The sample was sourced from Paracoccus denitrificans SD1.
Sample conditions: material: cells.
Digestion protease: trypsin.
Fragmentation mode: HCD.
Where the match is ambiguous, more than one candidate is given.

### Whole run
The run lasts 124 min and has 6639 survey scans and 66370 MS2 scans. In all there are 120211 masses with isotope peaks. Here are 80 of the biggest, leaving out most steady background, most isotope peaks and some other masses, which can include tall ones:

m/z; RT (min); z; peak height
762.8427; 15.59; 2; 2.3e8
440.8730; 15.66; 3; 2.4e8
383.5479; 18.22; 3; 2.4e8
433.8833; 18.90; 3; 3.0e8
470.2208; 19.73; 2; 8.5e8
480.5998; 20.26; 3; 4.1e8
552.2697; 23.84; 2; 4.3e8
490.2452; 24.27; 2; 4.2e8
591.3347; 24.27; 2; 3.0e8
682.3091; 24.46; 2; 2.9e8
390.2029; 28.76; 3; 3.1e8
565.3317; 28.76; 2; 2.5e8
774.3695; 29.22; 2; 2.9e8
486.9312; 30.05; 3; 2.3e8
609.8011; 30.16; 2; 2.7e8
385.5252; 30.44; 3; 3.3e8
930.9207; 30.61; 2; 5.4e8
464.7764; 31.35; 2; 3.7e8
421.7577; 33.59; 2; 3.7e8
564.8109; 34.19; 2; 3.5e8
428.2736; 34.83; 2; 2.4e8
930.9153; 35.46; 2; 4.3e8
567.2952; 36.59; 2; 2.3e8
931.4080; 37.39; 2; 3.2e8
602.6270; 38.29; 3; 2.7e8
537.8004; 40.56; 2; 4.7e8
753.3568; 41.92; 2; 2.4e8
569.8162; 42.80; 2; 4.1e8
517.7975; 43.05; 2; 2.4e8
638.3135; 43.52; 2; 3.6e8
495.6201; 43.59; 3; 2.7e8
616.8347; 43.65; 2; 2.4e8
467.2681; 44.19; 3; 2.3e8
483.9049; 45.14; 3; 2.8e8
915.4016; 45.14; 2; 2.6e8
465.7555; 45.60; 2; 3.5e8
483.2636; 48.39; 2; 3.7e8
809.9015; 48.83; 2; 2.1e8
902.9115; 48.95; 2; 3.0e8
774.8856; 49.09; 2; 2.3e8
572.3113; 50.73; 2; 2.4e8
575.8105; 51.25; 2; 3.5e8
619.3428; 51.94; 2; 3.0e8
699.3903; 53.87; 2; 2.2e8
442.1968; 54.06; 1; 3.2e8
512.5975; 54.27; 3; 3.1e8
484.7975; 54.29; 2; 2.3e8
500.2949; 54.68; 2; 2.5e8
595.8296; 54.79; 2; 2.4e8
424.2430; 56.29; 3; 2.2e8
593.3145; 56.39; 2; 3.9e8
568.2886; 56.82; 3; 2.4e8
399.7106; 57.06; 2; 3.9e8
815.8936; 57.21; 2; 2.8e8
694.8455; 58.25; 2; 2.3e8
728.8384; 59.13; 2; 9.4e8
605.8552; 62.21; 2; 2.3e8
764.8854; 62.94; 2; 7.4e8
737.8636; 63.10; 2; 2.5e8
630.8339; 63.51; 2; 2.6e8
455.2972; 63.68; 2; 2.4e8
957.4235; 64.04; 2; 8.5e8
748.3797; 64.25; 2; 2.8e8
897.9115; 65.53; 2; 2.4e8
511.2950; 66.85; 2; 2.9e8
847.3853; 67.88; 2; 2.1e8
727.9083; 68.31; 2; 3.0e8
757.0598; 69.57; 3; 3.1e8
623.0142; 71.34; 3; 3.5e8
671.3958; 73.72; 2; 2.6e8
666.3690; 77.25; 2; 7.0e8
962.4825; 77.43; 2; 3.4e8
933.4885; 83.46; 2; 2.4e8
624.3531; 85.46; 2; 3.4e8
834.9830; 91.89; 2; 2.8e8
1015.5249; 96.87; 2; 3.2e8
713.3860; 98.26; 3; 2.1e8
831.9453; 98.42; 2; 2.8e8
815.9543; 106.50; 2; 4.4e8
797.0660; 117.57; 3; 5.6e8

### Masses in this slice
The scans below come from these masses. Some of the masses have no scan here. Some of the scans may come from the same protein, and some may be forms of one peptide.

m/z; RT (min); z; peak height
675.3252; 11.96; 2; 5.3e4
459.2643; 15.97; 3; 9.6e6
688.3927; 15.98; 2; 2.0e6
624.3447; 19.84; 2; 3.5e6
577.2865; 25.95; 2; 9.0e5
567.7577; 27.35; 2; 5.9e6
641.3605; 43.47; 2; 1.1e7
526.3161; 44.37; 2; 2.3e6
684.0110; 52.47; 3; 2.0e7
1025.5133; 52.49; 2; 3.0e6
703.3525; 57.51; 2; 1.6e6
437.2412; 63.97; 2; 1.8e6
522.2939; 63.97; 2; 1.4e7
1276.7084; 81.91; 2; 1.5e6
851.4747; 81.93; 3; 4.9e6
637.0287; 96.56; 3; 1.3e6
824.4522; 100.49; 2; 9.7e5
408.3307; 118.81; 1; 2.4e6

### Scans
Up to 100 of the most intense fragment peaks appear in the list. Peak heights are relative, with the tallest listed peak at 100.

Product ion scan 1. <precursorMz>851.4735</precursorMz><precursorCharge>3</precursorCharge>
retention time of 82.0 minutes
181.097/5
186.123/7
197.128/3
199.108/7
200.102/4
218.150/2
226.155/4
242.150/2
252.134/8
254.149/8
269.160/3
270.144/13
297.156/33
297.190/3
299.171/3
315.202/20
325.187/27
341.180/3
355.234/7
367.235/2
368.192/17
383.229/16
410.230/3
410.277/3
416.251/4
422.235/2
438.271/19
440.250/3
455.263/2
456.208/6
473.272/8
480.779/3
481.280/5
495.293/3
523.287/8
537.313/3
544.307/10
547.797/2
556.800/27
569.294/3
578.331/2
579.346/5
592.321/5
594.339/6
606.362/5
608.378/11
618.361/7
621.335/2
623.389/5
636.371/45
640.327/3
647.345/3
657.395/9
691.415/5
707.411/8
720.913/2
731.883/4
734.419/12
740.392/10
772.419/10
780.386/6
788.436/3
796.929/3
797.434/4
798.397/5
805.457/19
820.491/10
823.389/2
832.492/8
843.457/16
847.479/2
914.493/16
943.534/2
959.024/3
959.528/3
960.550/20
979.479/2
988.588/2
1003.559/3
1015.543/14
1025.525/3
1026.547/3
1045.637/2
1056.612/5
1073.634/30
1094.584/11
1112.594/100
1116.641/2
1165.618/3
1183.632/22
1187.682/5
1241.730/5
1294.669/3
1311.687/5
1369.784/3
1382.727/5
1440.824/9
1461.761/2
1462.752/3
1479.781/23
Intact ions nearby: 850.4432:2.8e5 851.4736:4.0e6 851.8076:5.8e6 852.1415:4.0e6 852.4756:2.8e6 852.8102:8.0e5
Ranking:
- GPVPTAIPVQLPAQAPTAADIAGTPAK - 0.99
From: Excalibur calcium-binding domain-containing protein (Pden_0577, A1AZJ5)
Peak annotations: 181.10 (internal PT-18) | 197.13 (internal PV) | 199.11 (internal PT) | 200.10 (internal AQ) | 218.15 (y2) | 226.16 (a3) | 242.15 (internal QL) | 252.13 (internal PTA-18) | 254.15 (b3) | 270.14 (internal PTA) | 297.16 (internal PAQ) | 297.19 (y3-18) | 315.20 (y3) | 325.19 (internal PVQ) | 341.18 (internal APTA) | 368.19 (internal PAQA) | 383.23 (internal PTAI) | 416.25 (y4) | 422.24 (y9^2+) | 438.27 (internal IPVQ) | 455.26 (y5-18) | 456.21 (internal PTAAD) | 473.27 (y5) | 495.29 (a6) | 523.29 (b6) | 544.31 (y6) | 547.80 (y12-18^2+) | 556.80 (y12^2+) | 569.29 (internal PTAADI) | 579.35 (internal PVPTAI) | 592.32 (y13^2+) | 606.36 (internal PVQLPA) | 608.38 (a7) | 618.36 (b7-18) | 636.37 (b7) | 647.35 (y14-18^2+) | 657.40 (y7) | 731.88 (y16-17^2+) | 740.39 (y16^2+) | 772.42 (y8) | 796.93 (y17^2+) | 797.43 (y17^2+ isotope) | 832.49 (b9) | 843.46 (y9) | 914.49 (y10) | 959.02 (y20^2+) | 959.53 (y20^2+ isotope) | 960.55 (b10) | 1015.54 (y11) | 1045.64 (a11) | 1056.61 (b11-17) | 1073.63 (b11) | 1094.58 (y12-18) | 1112.59 (y12) | 1165.62 (y13-18) | 1183.63 (y13) | 1241.73 (b13) | 1294.67 (y14-17) | 1311.69 (y14) | 1369.78 (b14) | 1382.73 (y15) | 1440.82 (b15) | 1461.76 (y16-18) | 1462.75 (y16-17) | 1479.78 (y16)

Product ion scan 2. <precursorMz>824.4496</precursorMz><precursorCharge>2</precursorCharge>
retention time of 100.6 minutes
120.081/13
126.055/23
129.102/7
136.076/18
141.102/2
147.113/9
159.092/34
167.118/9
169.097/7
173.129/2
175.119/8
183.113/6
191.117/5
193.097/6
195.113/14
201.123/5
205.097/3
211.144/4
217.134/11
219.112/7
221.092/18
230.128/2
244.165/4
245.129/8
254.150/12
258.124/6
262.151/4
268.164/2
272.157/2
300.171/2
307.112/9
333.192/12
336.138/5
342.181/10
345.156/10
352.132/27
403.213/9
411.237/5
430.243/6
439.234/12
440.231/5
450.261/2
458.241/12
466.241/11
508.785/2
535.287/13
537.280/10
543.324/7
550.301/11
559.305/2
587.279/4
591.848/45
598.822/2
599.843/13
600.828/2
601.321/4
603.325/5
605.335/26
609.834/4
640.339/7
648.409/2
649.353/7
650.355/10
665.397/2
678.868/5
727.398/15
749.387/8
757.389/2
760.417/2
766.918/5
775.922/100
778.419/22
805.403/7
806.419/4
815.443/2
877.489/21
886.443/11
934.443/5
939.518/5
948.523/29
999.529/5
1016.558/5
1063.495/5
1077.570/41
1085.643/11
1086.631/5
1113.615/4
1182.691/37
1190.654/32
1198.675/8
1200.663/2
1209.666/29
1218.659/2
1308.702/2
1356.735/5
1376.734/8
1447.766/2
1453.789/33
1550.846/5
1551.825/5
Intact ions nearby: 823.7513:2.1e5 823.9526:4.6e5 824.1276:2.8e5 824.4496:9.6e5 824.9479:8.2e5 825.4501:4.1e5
Ranking:
- ISAWLEAVQIAGFSR - 0.99
From: Metal dependent phosphohydrolase (Pden_2783, A1B5S3)
Peak annotations: 120.08 (Imm-F) | 159.09 (Imm-W) | 173.13 (a2) | 175.12 (y1) | 183.11 (b2-18) | 201.12 (b2) | 244.17 (a3) | 254.15 (b3-18) | 262.15 (y2) | 272.16 (b3) | 345.16 (internal SAW) | 430.24 (y8-18^2+) | 440.23 (b4-18) | 458.24 (b4) | 466.24 (y4) | 537.28 (y5) | 760.42 (y7-18) | 778.42 (y7) | 815.44 (p-18^2+) | 877.49 (y8) | 948.52 (y9) | 1077.57 (y10) | 1190.65 (y11) | 1376.73 (y12) | 1447.77 (y13)
Another precursor seems to contribute: GFM[+15.9949]LPPGLAIVGFSPK, 2+, precursor 823.95. Ions: 147.11 (y1) | 205.10 (b2) | 352.13 (b3) | 535.29 (y5) | 1085.64 (y11) | 1182.69 (y12)

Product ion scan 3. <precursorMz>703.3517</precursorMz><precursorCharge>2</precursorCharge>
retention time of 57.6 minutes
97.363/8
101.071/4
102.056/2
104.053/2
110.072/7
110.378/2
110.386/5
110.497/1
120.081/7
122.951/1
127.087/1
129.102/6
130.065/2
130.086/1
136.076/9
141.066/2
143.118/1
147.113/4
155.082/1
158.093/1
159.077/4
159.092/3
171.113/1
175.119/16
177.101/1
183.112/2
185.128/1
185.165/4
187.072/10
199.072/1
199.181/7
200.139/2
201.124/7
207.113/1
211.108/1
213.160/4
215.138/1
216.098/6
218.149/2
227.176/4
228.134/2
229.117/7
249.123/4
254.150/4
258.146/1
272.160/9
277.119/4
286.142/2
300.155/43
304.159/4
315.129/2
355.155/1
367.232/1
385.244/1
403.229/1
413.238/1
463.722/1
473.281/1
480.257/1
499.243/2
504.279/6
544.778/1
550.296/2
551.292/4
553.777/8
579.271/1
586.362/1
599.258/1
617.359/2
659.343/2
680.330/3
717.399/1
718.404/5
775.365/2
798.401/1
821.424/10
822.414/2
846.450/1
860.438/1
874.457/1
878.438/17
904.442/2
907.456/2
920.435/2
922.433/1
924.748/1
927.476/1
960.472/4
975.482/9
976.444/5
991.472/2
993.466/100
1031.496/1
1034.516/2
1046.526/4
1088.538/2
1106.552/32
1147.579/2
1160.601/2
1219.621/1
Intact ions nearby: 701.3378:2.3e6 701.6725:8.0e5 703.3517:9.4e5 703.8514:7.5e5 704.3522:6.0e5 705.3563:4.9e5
Ranking:
- ADILN[+0.9840]GCTLTVER - 0.90
From: Amino acid/amide ABC transporter ATP-binding protein 2, HAAT family (Pden_3930, A1B902)
Peak annotations: 102.06 (Imm-E) | 158.09 (y1-17) | 159.08 (a2) | 175.12 (y1) | 183.11 (internal TV-18) | 187.07 (b2) | 199.18 (internal IL-28) | 201.12 (internal TV) | 215.14 (internal TL) | 227.18 (internal IL) | 229.12 (internal DI) | 272.16 (a3) | 300.16 (b3) | 304.16 (y2) | 385.24 (a4) | 403.23 (y3) | 413.24 (b4) | 504.28 (y4) | 544.78 (y10-18^2+) | 553.78 (y10^2+) | 617.36 (y5) | 718.40 (y6) | 821.42 (y7) | 860.44 (y8-18) | 878.44 (y8) | 976.44 (y9-17) | 993.47 (y9) | 1088.54 (y10-18) | 1106.55 (y10) | 1219.62 (y11)

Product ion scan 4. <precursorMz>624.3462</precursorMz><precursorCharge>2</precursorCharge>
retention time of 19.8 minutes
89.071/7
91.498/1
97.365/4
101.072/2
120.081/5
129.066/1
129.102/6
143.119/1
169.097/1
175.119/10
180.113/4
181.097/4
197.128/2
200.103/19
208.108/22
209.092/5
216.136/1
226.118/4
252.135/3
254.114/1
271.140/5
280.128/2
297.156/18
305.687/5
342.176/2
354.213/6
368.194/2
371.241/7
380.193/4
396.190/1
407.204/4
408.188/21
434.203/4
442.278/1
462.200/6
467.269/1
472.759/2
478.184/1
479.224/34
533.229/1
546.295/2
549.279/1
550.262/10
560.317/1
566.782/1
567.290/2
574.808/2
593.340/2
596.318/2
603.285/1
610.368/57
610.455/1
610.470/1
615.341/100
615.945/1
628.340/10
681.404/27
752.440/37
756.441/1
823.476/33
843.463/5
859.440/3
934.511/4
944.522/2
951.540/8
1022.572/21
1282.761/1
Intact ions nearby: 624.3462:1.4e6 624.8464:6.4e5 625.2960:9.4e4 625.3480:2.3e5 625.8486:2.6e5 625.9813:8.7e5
Ranking:
- QPAQAAAPAAPVR - 0.99
From: Excalibur calcium-binding domain-containing protein (Pden_0577, A1AZJ5)
Peak annotations: 101.07 (a1) | 169.10 (internal PA) | 175.12 (y1) | 197.13 (internal PV) | 200.10 (internal AQ) | 208.11 (b2-18) | 209.09 (b2-17) | 226.12 (b2) | 271.14 (internal AQA) | 280.13 (b3-17) | 297.16 (b3) | 305.69 (y6^2+) | 342.18 (internal AQAA) | 354.21 (y3-17) | 368.19 (internal PAQA) | 371.24 (y3) | 407.20 (b4-18) | 408.19 (b4-17) | 442.28 (y4) | 479.22 (b5-17) | 549.28 (b6-18) | 550.26 (b6-17) | 560.32 (y12^2+) | 567.29 (b6) | 593.34 (y6-17) | 610.37 (y6) | 615.34 (p-18^2+) | 681.40 (y7) | 752.44 (y8) | 823.48 (y9) | 859.44 (b10-18) | 934.51 (y10-17) | 951.54 (y10) | 1022.57 (y11)

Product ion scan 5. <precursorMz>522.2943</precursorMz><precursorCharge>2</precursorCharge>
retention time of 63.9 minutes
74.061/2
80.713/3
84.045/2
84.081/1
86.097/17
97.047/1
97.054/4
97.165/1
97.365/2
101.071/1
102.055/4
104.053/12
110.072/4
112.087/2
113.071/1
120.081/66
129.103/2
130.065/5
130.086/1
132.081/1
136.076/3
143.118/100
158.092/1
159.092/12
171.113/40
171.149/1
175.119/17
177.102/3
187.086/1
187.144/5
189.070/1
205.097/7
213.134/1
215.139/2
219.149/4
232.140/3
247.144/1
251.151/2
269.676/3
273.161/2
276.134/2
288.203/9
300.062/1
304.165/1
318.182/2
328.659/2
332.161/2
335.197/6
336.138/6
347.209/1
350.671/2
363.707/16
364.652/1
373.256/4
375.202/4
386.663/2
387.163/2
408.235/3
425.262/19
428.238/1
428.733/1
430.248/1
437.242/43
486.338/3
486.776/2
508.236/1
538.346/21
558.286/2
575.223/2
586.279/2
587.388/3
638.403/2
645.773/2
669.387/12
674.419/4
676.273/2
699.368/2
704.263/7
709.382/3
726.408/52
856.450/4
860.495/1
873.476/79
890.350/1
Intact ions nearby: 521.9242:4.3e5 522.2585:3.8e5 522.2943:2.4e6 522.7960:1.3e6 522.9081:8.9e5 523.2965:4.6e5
Ranking:
- AVFGMLHLR - 0.99
From: Amino acid/amide ABC transporter ATP-binding protein 2, HAAT family (Pden_3930, A1B902)
Peak annotations: 86.10 (Imm-L/I) | 104.05 (Imm-M) | 110.07 (Imm-H) | 112.09 (Imm-R-17) | 120.08 (Imm-F) | 143.12 (a2) | 158.09 (y1-17) | 171.11 (b2) | 175.12 (y1) | 177.10 (internal FG-28) | 189.07 (internal GM) | 205.10 (internal FG) | 219.15 (internal VF-28) | 247.14 (internal VF) | 251.15 (internal LH) | 269.68 (y4^2+) | 288.20 (y2) | 304.17 (internal VFG) | 318.18 (b3) | 335.20 (y5^2+) | 336.14 (internal FGM) | 347.21 (a4) | 363.71 (y6^2+) | 375.20 (b4) | 408.24 (y3-17) | 425.26 (y3) | 428.73 (y7-17^2+) | 437.24 (y7^2+) | 486.78 (y8^2+) | 538.35 (y4) | 669.39 (y5) | 709.38 (y6-17) | 726.41 (y6) | 856.45 (y7-17) | 873.48 (y7)

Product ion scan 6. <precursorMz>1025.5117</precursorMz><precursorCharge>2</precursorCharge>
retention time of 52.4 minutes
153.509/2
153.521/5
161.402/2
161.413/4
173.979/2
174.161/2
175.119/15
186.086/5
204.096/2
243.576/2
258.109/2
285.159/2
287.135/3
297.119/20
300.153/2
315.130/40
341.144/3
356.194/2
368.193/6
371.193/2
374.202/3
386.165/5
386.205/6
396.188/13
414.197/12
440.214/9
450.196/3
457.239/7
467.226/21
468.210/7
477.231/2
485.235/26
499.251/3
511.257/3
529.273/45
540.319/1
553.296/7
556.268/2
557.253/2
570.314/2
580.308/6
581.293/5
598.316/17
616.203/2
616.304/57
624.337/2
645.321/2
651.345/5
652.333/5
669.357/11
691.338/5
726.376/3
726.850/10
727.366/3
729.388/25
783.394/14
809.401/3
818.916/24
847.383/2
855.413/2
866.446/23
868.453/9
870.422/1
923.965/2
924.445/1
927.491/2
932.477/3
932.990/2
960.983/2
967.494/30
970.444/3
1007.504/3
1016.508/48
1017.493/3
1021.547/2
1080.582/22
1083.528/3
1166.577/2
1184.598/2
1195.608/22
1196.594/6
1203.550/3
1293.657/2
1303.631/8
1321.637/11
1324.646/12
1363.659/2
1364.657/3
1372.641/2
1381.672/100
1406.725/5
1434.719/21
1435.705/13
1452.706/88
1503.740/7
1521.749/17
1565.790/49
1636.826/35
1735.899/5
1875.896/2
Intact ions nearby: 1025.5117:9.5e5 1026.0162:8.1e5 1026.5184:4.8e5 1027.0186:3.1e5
Ranking:
- EGQVALAGEDITHLSPQER - 0.99
From: Amino acid/amide ABC transporter ATP-binding protein 2, HAAT family (Pden_3930, A1B902)
Peak annotations: 175.12 (y1) | 186.09 (internal GQ) | 258.11 (internal QE) | 287.14 (a3) | 297.12 (b3-18) | 315.13 (b3) | 356.19 (internal GQVA) | 371.19 (internal LAGE) | 386.21 (a4) | 396.19 (b4-18) | 414.20 (b4) | 457.24 (a5) | 467.23 (b5-18) | 468.21 (b5-17) | 485.24 (b5) | 511.26 (y4-18) | 529.27 (y4) | 580.31 (b6-18) | 581.29 (b6-17) | 598.32 (b6) | 616.30 (y5) | 651.35 (b7-18) | 652.33 (b7-17) | 669.36 (b7) | 691.34 (y12^2+) | 726.38 (b8) | 726.85 (y13^2+) | 729.39 (y6) | 783.39 (y14^2+) | 818.92 (y15^2+) | 855.41 (b9) | 866.45 (y7) | 868.45 (y16^2+) | 923.97 (y17-17^2+) | 932.48 (y17^2+) | 960.98 (y18^2+) | 967.49 (y8) | 970.44 (b10) | 1016.51 (p-18^2+) | 1080.58 (y9) | 1083.53 (b11) | 1166.58 (b12-18) | 1195.61 (y10) | 1303.63 (b13-18) | 1321.64 (b13) | 1324.65 (y11) | 1363.66 (y12-18) | 1364.66 (y12-17) | 1381.67 (y12) | 1406.73 (a14) | 1434.72 (b14) | 1452.71 (y13) | 1503.74 (b15-18) | 1521.75 (b15) | 1565.79 (y14) | 1636.83 (y15) | 1735.90 (y16) | 1875.90 (b18)

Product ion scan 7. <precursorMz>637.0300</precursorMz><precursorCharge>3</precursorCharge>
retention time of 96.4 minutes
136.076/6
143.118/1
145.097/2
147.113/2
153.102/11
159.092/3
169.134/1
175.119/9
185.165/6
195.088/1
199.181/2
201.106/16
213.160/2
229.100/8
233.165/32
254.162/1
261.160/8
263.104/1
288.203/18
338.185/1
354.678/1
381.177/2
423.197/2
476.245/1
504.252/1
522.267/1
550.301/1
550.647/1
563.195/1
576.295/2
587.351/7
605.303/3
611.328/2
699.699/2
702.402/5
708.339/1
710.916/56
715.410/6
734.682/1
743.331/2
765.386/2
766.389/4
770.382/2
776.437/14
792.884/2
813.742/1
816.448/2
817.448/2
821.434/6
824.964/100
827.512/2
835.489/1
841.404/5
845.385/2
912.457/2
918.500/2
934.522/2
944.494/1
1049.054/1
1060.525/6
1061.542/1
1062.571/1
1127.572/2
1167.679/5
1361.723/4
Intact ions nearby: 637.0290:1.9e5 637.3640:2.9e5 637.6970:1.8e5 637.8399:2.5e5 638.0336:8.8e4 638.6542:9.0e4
Ranking:
- LFPMPRPELLQGLEIR - 0.99
From: Metal dependent phosphohydrolase (Pden_2783, A1B5S3)
Peak annotations: 175.12 (y1) | 201.11 (internal PM-28) | 229.10 (internal PM) | 233.17 (a2) | 254.16 (internal PR) | 261.16 (b2) | 288.20 (y2) | 476.25 (b8-17^2+) | 587.35 (y5) | 702.40 (y12-17^2+) | 710.92 (y12^2+) | 715.41 (y6) | 776.44 (y13^2+) | 816.45 (y14-17^2+) | 824.96 (y14^2+) | 1167.68 (y10)
Another precursor seems to contribute: HGLDVTFVETPWGEGVPADRFEEILTADKGHEIR, 6+, precursor 637.65. Ions: 195.09 (b2) | 423.20 (b4) | 522.27 (b5) | 611.33 (y5) | 770.38 (b7)

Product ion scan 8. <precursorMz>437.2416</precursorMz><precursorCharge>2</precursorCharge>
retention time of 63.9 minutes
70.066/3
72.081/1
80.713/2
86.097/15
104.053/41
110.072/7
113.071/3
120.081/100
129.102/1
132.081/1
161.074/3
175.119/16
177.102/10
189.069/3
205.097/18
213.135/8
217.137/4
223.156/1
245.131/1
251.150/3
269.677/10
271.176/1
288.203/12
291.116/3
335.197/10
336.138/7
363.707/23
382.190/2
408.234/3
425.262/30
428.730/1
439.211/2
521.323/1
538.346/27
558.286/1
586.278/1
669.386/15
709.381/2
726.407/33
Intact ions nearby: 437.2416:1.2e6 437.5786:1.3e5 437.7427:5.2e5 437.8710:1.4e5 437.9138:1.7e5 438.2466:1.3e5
Against scan 5, this peptide measures about 170.11 Da lighter. The two peak together, so the shorter may have broken off the longer in the ion source. The peaks in common include scan 5's y2, y3, y4, y4^2+, y5, y5^2+, y6 and y6^2+. Shifted by that mass: that scan's b4 to 205.10 (b2 here).
Ranking:
- FGMLHLR - 0.99
From: Amino acid/amide ABC transporter ATP-binding protein 2, HAAT family (Pden_3930, A1B902)
Peak annotations: 86.10 (Imm-L/I) | 104.05 (Imm-M) | 110.07 (Imm-H) | 120.08 (Imm-F) | 161.07 (internal GM-28) | 175.12 (y1) | 177.10 (a2) | 189.07 (internal GM) | 205.10 (b2) | 217.14 (internal ML-28) | 223.16 (internal LH-28) | 245.13 (internal ML) | 251.15 (internal LH) | 269.68 (y4^2+) | 271.18 (y2-17) | 288.20 (y2) | 335.20 (y5^2+) | 336.14 (b3) | 363.71 (y6^2+) | 382.19 (internal MLH) | 408.23 (y3-17) | 425.26 (y3) | 428.73 (p-17^2+) | 439.21 (internal GMLH) | 521.32 (y4-17) | 538.35 (y4) | 558.29 (a5) | 586.28 (b5) | 669.39 (y5) | 709.38 (y6-17) | 726.41 (y6)

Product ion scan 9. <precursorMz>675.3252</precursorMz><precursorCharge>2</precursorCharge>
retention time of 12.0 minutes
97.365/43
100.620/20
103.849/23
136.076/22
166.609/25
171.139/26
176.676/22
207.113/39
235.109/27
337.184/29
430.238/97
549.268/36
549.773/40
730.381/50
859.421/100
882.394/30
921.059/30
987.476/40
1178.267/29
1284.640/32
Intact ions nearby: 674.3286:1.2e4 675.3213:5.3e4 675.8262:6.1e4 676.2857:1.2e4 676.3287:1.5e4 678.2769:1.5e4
Ranking:
- YAQQETQAPGTR - 0.90
From: Excalibur calcium-binding domain-containing protein (Pden_0577, A1AZJ5)
Peak annotations: 136.08 (Imm-Y) | 207.11 (a2) | 235.11 (b2) | 430.24 (y4) | 549.27 (y10-18^2+) | 549.77 (y10-18^2+ isotope) | 730.38 (y7) | 859.42 (y8) | 987.48 (y9)

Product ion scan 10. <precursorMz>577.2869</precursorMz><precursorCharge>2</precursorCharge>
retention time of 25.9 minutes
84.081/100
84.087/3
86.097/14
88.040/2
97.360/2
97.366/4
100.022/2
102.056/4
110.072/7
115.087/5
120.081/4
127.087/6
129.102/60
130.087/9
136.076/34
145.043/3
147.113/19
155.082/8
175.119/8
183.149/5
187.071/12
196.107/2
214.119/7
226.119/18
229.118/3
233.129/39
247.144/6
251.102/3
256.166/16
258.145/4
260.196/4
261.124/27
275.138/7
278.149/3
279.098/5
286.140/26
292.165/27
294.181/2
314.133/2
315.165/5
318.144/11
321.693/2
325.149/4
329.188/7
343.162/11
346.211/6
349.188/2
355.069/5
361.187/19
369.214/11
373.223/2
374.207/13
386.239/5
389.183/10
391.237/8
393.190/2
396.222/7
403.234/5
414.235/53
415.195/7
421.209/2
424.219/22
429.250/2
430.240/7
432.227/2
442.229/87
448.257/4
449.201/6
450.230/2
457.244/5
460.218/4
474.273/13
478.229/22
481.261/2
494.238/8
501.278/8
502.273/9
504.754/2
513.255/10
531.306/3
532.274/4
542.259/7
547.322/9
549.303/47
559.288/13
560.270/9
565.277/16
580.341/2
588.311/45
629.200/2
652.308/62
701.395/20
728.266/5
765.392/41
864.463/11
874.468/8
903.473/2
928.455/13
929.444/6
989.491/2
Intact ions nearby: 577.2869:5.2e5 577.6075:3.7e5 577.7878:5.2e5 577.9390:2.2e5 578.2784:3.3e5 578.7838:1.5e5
Ranking:
- AGPYLSATAM[+15.9949]R - 0.99
From: Amino acid/amide ABC transporter ATP-binding protein 2, HAAT family (Pden_3930, A1B902)
Peak annotations: 86.10 (Imm-L/I) | 136.08 (Imm-Y) | 175.12 (y1) | 226.12 (b3) | 318.14 (y6-17^2+) | 361.19 (a4) | 374.21 (internal PYL) | 389.18 (b4) | 393.19 (y3) | 430.24 (y4-64) | 481.26 (y9-64^2+) | 494.24 (y4) | 501.28 (y5-64) | 513.26 (y9^2+) | 532.27 (internal PYLSA) | 565.28 (y5) | 588.31 (y6-64) | 652.31 (y6) | 701.40 (y7-64) | 765.39 (y7) | 864.46 (y8-64) | 928.46 (y8)

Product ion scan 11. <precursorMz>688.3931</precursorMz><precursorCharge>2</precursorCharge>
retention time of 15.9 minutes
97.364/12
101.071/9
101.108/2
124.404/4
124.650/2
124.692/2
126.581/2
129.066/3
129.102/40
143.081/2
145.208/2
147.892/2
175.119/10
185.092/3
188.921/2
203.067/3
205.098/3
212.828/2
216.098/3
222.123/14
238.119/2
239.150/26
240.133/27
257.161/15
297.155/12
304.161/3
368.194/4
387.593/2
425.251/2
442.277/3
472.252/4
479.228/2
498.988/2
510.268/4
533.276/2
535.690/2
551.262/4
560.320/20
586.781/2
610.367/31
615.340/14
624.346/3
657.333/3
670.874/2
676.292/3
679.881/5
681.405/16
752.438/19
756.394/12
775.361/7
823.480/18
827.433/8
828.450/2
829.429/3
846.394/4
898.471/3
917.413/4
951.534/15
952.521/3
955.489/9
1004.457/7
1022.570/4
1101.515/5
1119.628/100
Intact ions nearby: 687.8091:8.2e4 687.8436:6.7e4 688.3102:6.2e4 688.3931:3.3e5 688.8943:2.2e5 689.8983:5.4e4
Against scan 4, the neutral mass is about 128.09 Da heavier. Recurring here: scan 4's y4, y6, y7, y8, y9, y10, y11 and y12^2+. Moved by the same mass: scan 4's b3 to 425.25 (b4 here).
Ranking:
- KQPAQAAAPAAPVR - 0.99
From: Excalibur calcium-binding domain-containing protein (Pden_0577, A1AZJ5)
Peak annotations: 101.07 (Imm-Q) | 101.11 (a1) | 143.08 (internal AA) | 175.12 (y1) | 239.15 (b2-18) | 240.13 (b2-17) | 257.16 (b2) | 297.16 (internal QPA) | 368.19 (internal PAQA) | 425.25 (b4) | 442.28 (y4) | 510.27 (internal PAQAAA) | 560.32 (y12^2+) | 610.37 (y6) | 624.35 (b6) | 679.88 (p-17^2+) | 681.41 (y7) | 752.44 (y8) | 823.48 (y9) | 951.53 (y10) | 1022.57 (y11) | 1119.63 (y12)

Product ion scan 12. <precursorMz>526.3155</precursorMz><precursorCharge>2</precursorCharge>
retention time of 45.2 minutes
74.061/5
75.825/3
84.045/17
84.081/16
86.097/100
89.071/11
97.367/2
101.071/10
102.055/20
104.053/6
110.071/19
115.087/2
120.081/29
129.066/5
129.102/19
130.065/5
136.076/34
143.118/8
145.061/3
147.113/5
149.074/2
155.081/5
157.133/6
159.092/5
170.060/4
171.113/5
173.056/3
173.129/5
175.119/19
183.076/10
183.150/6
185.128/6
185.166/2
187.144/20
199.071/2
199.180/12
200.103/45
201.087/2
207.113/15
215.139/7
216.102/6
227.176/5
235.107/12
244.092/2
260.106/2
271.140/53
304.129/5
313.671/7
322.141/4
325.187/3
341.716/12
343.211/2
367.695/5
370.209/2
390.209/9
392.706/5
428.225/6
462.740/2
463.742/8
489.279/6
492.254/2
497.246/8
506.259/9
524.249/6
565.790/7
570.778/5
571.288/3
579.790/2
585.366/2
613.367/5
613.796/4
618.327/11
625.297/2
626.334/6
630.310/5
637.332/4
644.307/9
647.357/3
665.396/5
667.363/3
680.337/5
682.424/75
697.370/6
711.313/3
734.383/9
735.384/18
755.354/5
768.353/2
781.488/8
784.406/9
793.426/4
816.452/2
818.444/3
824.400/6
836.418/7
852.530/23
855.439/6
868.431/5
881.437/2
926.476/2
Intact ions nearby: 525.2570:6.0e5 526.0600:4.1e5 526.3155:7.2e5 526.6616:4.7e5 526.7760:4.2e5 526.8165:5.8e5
Ranking:
- AQAVPPSLLR - 0.99
From: Excalibur calcium-binding domain-containing protein (Pden_0577, A1AZJ5)
Peak annotations: 84.05 (Imm-Q-17) | 86.10 (Imm-L/I) | 101.07 (Imm-Q) | 175.12 (y1) | 183.08 (b2-17) | 200.10 (b2) | 271.14 (b3) | 341.72 (y6^2+) | 370.21 (b4) | 585.37 (y5) | 665.40 (y6-17) | 682.42 (y6) | 781.49 (y7) | 852.53 (y8)

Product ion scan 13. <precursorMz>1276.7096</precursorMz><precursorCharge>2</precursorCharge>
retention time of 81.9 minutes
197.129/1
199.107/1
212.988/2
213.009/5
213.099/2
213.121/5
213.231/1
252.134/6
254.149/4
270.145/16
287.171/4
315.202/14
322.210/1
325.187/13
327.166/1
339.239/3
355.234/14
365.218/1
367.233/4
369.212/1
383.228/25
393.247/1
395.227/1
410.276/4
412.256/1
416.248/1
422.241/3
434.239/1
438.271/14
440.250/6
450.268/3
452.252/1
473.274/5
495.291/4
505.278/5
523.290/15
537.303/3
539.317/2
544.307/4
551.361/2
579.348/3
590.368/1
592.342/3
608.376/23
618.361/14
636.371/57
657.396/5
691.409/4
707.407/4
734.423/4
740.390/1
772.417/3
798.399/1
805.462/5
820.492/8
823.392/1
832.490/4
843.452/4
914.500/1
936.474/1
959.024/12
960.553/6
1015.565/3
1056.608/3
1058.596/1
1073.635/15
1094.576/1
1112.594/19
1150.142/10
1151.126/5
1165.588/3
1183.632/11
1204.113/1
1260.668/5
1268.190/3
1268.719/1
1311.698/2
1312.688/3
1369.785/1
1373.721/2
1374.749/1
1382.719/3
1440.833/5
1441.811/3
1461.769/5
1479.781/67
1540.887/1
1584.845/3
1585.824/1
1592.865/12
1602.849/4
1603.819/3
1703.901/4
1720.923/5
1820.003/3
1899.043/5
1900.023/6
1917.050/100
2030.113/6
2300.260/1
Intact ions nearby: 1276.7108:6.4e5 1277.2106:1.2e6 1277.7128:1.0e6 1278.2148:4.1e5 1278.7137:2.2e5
Same neutral mass as scan 1, in a different charge state and at about the same time. Recurring here: that scan's y10, y12, y13, y14, y15, y16, y16^2+ and y20^2+.
Ranking:
- GPVPTAIPVQLPAQAPTAADIAGTPAK - 0.99
From: Excalibur calcium-binding domain-containing protein (Pden_0577, A1AZJ5)
Peak annotations: 197.13 (internal PV) | 199.11 (internal PT) | 252.13 (internal PTA-18) | 254.15 (b3) | 270.15 (internal PTA) | 315.20 (y3) | 325.19 (internal PVQ) | 327.17 (internal AGTP) | 369.21 (internal VPTA) | 383.23 (internal PTAI) | 395.23 (internal PVPT) | 416.25 (y4) | 434.24 (b5-18) | 438.27 (internal IPVQ) | 452.25 (b5) | 473.27 (y5) | 495.29 (a6) | 505.28 (b6-18) | 523.29 (b6) | 544.31 (y6) | 579.35 (internal PVPTAI) | 608.38 (a7) | 618.36 (b7-18) | 636.37 (b7) | 657.40 (y7) | 740.39 (y16^2+) | 772.42 (y8) | 832.49 (b9) | 843.45 (y9) | 914.50 (y10) | 959.02 (y20^2+) | 960.55 (b10) | 1015.57 (y21^2+) | 1056.61 (b11-17) | 1073.64 (b11) | 1094.58 (y12-18) | 1112.59 (y12) | 1150.14 (y24^2+) | 1183.63 (y13) | 1268.19 (p-17^2+) | 1311.70 (y14) | 1369.79 (b14) | 1382.72 (y15) | 1440.83 (b15) | 1461.77 (y16-18) | 1479.78 (y16) | 1592.87 (y17) | 1703.90 (y18-17) | 1720.92 (y18) | 1820.00 (y19) | 1899.04 (y20-18) | 1900.02 (y20-17) | 1917.05 (y20) | 2030.11 (y21)

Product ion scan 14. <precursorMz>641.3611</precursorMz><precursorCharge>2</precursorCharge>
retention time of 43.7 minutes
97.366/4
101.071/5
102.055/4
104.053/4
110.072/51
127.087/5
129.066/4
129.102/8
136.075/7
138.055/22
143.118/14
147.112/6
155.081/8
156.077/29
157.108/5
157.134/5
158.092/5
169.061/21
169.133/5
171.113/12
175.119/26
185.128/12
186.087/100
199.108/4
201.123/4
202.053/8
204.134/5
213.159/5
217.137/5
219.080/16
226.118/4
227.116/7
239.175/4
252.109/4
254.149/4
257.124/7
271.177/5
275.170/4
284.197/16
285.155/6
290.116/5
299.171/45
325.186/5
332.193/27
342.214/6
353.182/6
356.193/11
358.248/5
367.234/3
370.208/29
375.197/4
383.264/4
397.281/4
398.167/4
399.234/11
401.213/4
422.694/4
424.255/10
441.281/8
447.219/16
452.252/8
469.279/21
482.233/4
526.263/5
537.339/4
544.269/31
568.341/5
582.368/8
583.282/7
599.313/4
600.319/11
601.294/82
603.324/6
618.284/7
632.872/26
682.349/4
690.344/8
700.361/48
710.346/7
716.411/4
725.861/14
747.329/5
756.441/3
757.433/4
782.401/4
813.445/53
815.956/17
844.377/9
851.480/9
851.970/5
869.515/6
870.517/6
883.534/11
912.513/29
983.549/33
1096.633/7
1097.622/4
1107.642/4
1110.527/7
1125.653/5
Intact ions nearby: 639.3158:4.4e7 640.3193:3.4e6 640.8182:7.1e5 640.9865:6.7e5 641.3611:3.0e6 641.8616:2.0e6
Ranking:
- GQIAVIVGPN[+0.9840]GAGK - 0.99
From: Amino acid/amide ABC transporter ATP-binding protein 2, HAAT family (Pden_3930, A1B902)
Peak annotations: 101.07 (Imm-Q) | 127.09 (internal GP-28) | 129.07 (internal GA) | 129.10 (y1-18) | 143.12 (internal AV-28) | 147.11 (y1) | 155.08 (internal GP) | 157.13 (internal IA-28) | 158.09 (a2) | 169.06 (b2-17) | 171.11 (internal AV) | 185.13 (internal IA) | 186.09 (b2) | 204.13 (y2) | 213.16 (internal VI) | 254.15 (internal VGP) | 271.18 (a3) | 275.17 (y3) | 284.20 (internal IAV) | 299.17 (b3) | 332.19 (y4) | 342.21 (a4) | 353.18 (b4-17) | 367.23 (internal IVGP) | 370.21 (b4) | 383.26 (internal AVIV) | 397.28 (internal IAVI) | 398.17 (internal PN[+0.9840]GAG) | 441.28 (a5) | 447.22 (y5) | 452.25 (b5-17) | 469.28 (b5) | 544.27 (y6) | 601.29 (y7) | 700.36 (y8) | 813.45 (y9) | 912.51 (y10) | 983.55 (y11) | 1096.63 (y12)

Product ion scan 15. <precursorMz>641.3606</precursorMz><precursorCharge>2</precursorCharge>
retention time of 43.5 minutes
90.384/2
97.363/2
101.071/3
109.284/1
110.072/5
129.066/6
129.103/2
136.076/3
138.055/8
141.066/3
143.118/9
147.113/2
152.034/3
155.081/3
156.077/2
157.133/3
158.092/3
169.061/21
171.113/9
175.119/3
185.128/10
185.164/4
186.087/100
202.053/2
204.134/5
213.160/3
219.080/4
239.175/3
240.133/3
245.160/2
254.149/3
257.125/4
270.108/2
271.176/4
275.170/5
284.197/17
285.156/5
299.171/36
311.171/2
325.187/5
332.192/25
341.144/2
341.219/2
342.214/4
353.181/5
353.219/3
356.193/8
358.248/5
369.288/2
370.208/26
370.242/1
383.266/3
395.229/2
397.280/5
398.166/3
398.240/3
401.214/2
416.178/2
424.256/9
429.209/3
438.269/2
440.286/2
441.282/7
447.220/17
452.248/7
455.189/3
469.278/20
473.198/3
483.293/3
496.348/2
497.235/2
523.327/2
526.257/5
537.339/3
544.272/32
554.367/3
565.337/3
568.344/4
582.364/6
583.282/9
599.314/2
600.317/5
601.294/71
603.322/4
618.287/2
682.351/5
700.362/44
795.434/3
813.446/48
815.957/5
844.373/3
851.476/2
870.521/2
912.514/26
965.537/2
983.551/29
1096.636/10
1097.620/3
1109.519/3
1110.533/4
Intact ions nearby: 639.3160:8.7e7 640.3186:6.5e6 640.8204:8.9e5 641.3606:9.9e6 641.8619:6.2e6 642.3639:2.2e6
Same precursor as scan 14 and at about the same time. Shared peaks include that scan's y5, y6, y7, y8, y9, y10, y11 and y12.
Ranking:
- GQIAVIVGPN[+0.9840]GAGK - 0.99
From: Amino acid/amide ABC transporter ATP-binding protein 2, HAAT family (Pden_3930, A1B902)
Peak annotations: 101.07 (Imm-Q) | 129.07 (internal GA) | 129.10 (y1-18) | 143.12 (internal AV-28) | 147.11 (y1) | 155.08 (internal GP) | 157.13 (internal IA-28) | 158.09 (a2) | 169.06 (b2-17) | 171.11 (internal AV) | 185.13 (internal IA) | 185.16 (internal VI-28) | 186.09 (b2) | 204.13 (y2) | 213.16 (internal VI) | 254.15 (internal VGP) | 270.11 (internal GPN[+0.9840]) | 271.18 (a3) | 275.17 (y3) | 284.20 (internal IAV) | 299.17 (b3) | 332.19 (y4) | 341.14 (internal PN[+0.9840]GA) | 342.21 (a4) | 353.18 (b4-17) | 370.21 (b4) | 383.27 (internal AVIV) | 397.28 (internal IAVI) | 398.17 (internal PN[+0.9840]GAG) | 441.28 (a5) | 447.22 (y5) | 452.25 (b5-17) | 469.28 (b5) | 544.27 (y6) | 554.37 (a6) | 565.34 (b6-17) | 582.36 (b6) | 601.29 (y7) | 700.36 (y8) | 813.45 (y9) | 912.51 (y10) | 983.55 (y11) | 1096.64 (y12)

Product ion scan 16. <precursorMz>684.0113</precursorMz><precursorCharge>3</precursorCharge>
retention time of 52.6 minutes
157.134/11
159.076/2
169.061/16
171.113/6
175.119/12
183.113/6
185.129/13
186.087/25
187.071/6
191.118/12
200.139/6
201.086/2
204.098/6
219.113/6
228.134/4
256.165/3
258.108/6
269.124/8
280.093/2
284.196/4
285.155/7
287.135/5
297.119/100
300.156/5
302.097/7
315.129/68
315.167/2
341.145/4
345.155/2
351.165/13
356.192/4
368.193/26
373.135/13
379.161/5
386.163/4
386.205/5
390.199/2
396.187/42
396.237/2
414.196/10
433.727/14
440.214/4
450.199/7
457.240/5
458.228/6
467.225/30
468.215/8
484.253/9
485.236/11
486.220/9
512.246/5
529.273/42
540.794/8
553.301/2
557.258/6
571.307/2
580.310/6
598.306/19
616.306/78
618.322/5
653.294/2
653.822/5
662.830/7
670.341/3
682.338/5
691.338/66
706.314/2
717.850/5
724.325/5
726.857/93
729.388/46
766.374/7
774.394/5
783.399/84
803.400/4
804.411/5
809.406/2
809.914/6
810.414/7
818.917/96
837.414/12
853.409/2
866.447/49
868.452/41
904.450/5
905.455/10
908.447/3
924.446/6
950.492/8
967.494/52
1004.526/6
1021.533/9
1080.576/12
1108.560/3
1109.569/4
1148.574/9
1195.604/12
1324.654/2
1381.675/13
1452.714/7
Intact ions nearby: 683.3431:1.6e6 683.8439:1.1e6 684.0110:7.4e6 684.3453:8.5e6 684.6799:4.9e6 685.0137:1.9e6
The same neutral mass as scan 6, in a different charge state and at about the same time. The peaks in common include scan 6's y11, y12, y12^2+, y13, y13^2+, y14^2+, y15^2+ and y16^2+.
Ranking:
- EGQVALAGEDITHLSPQER - 0.99
From: Amino acid/amide ABC transporter ATP-binding protein 2, HAAT family (Pden_3930, A1B902)
Peak annotations: 157.13 (internal AL-28) | 159.08 (a2) | 169.06 (b2-18) | 171.11 (internal VA) | 175.12 (y1) | 185.13 (internal AL) | 186.09 (internal GQ) | 187.07 (b2) | 200.14 (internal QV-28) | 228.13 (internal QV) | 256.17 (internal ALA) | 258.11 (internal QE) | 284.20 (internal VAL) | 285.16 (internal GQV) | 287.14 (a3) | 297.12 (b3-18) | 302.10 (internal GED) | 315.13 (b3) | 356.19 (y6-18^2+) | 373.14 (internal AGED) | 386.21 (a4) | 396.19 (b4-18) | 414.20 (b4) | 433.73 (y7^2+) | 457.24 (a5) | 467.23 (b5-18) | 484.25 (y8^2+) | 485.24 (b5) | 512.25 (y4-17) | 529.27 (y4) | 540.79 (y9^2+) | 580.31 (b6-18) | 598.31 (y10^2+) | 616.31 (y5) | 653.82 (y11-18^2+) | 662.83 (y11^2+) | 682.34 (y12-18^2+) | 691.34 (y12^2+) | 717.85 (y13-18^2+) | 726.86 (y13^2+) | 729.39 (y6) | 774.39 (y14-18^2+) | 783.40 (y14^2+) | 809.91 (b16^2+) | 810.41 (b16^2+ isotope) | 818.92 (y15^2+) | 837.41 (b9-18) | 866.45 (y7) | 868.45 (y16^2+) | 967.49 (y8) | 1080.58 (y9) | 1195.60 (y10) | 1324.65 (y11) | 1381.68 (y12) | 1452.71 (y13)

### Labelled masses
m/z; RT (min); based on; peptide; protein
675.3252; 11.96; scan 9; YAQQETQAPGTR; Excalibur calcium-binding domain-containing protein (A1AZJ5)
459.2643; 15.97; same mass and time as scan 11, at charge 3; KQPAQAAAPAAPVR; Excalibur calcium-binding domain-containing protein (A1AZJ5)
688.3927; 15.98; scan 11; KQPAQAAAPAAPVR; Excalibur calcium-binding domain-containing protein (A1AZJ5)
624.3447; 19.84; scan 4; QPAQAAAPAAPVR; Excalibur calcium-binding domain-containing protein (A1AZJ5)
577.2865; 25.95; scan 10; AGPYLSATAM[+15.9949]R; Amino acid/amide ABC transporter ATP-binding protein 2, HAAT family (A1B902)
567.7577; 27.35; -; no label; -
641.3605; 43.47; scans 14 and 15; GQIAVIVGPN[+0.9840]GAGK; Amino acid/amide ABC transporter ATP-binding protein 2, HAAT family (A1B902)
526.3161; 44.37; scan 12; AQAVPPSLLR; Excalibur calcium-binding domain-containing protein (A1AZJ5)
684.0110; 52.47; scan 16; EGQVALAGEDITHLSPQER; Amino acid/amide ABC transporter ATP-binding protein 2, HAAT family (A1B902)
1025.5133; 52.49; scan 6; EGQVALAGEDITHLSPQER; Amino acid/amide ABC transporter ATP-binding protein 2, HAAT family (A1B902)
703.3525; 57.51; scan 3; ADILN[+0.9840]GCTLTVER; Amino acid/amide ABC transporter ATP-binding protein 2, HAAT family (A1B902)
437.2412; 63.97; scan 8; FGMLHLR; Amino acid/amide ABC transporter ATP-binding protein 2, HAAT family (A1B902)
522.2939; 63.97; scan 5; AVFGMLHLR; Amino acid/amide ABC transporter ATP-binding protein 2, HAAT family (A1B902)
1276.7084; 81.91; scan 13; GPVPTAIPVQLPAQAPTAADIAGTPAK; Excalibur calcium-binding domain-containing protein (A1AZJ5)
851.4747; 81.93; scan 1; GPVPTAIPVQLPAQAPTAADIAGTPAK; Excalibur calcium-binding domain-containing protein (A1AZJ5)
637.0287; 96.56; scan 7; LFPMPRPELLQGLEIR; Metal dependent phosphohydrolase (A1B5S3)
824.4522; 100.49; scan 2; ISAWLEAVQIAGFSR; Metal dependent phosphohydrolase (A1B5S3)
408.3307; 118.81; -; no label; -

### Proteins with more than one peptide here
- Scans 1, 4, 9, 11, 12 and 13: 5 peptides of Excalibur calcium-binding domain-containing protein (Pden_0577, A1AZJ5). These scans cover residues 49-111 of its 174 residues.
- Scans 2 and 7: 2 peptides of Metal dependent phosphohydrolase (Pden_2783, A1B5S3). These scans cover residues 141-155 and 161-176 of its 202 residues.
- Scans 3, 5, 6, 8, 10, 14, 15 and 16: 6 peptides of Amino acid/amide ABC transporter ATP-binding protein 2, HAAT family (Pden_3930, A1B902). These scans cover residues 2-12, 18-44 and 50-77 of its 236 residues.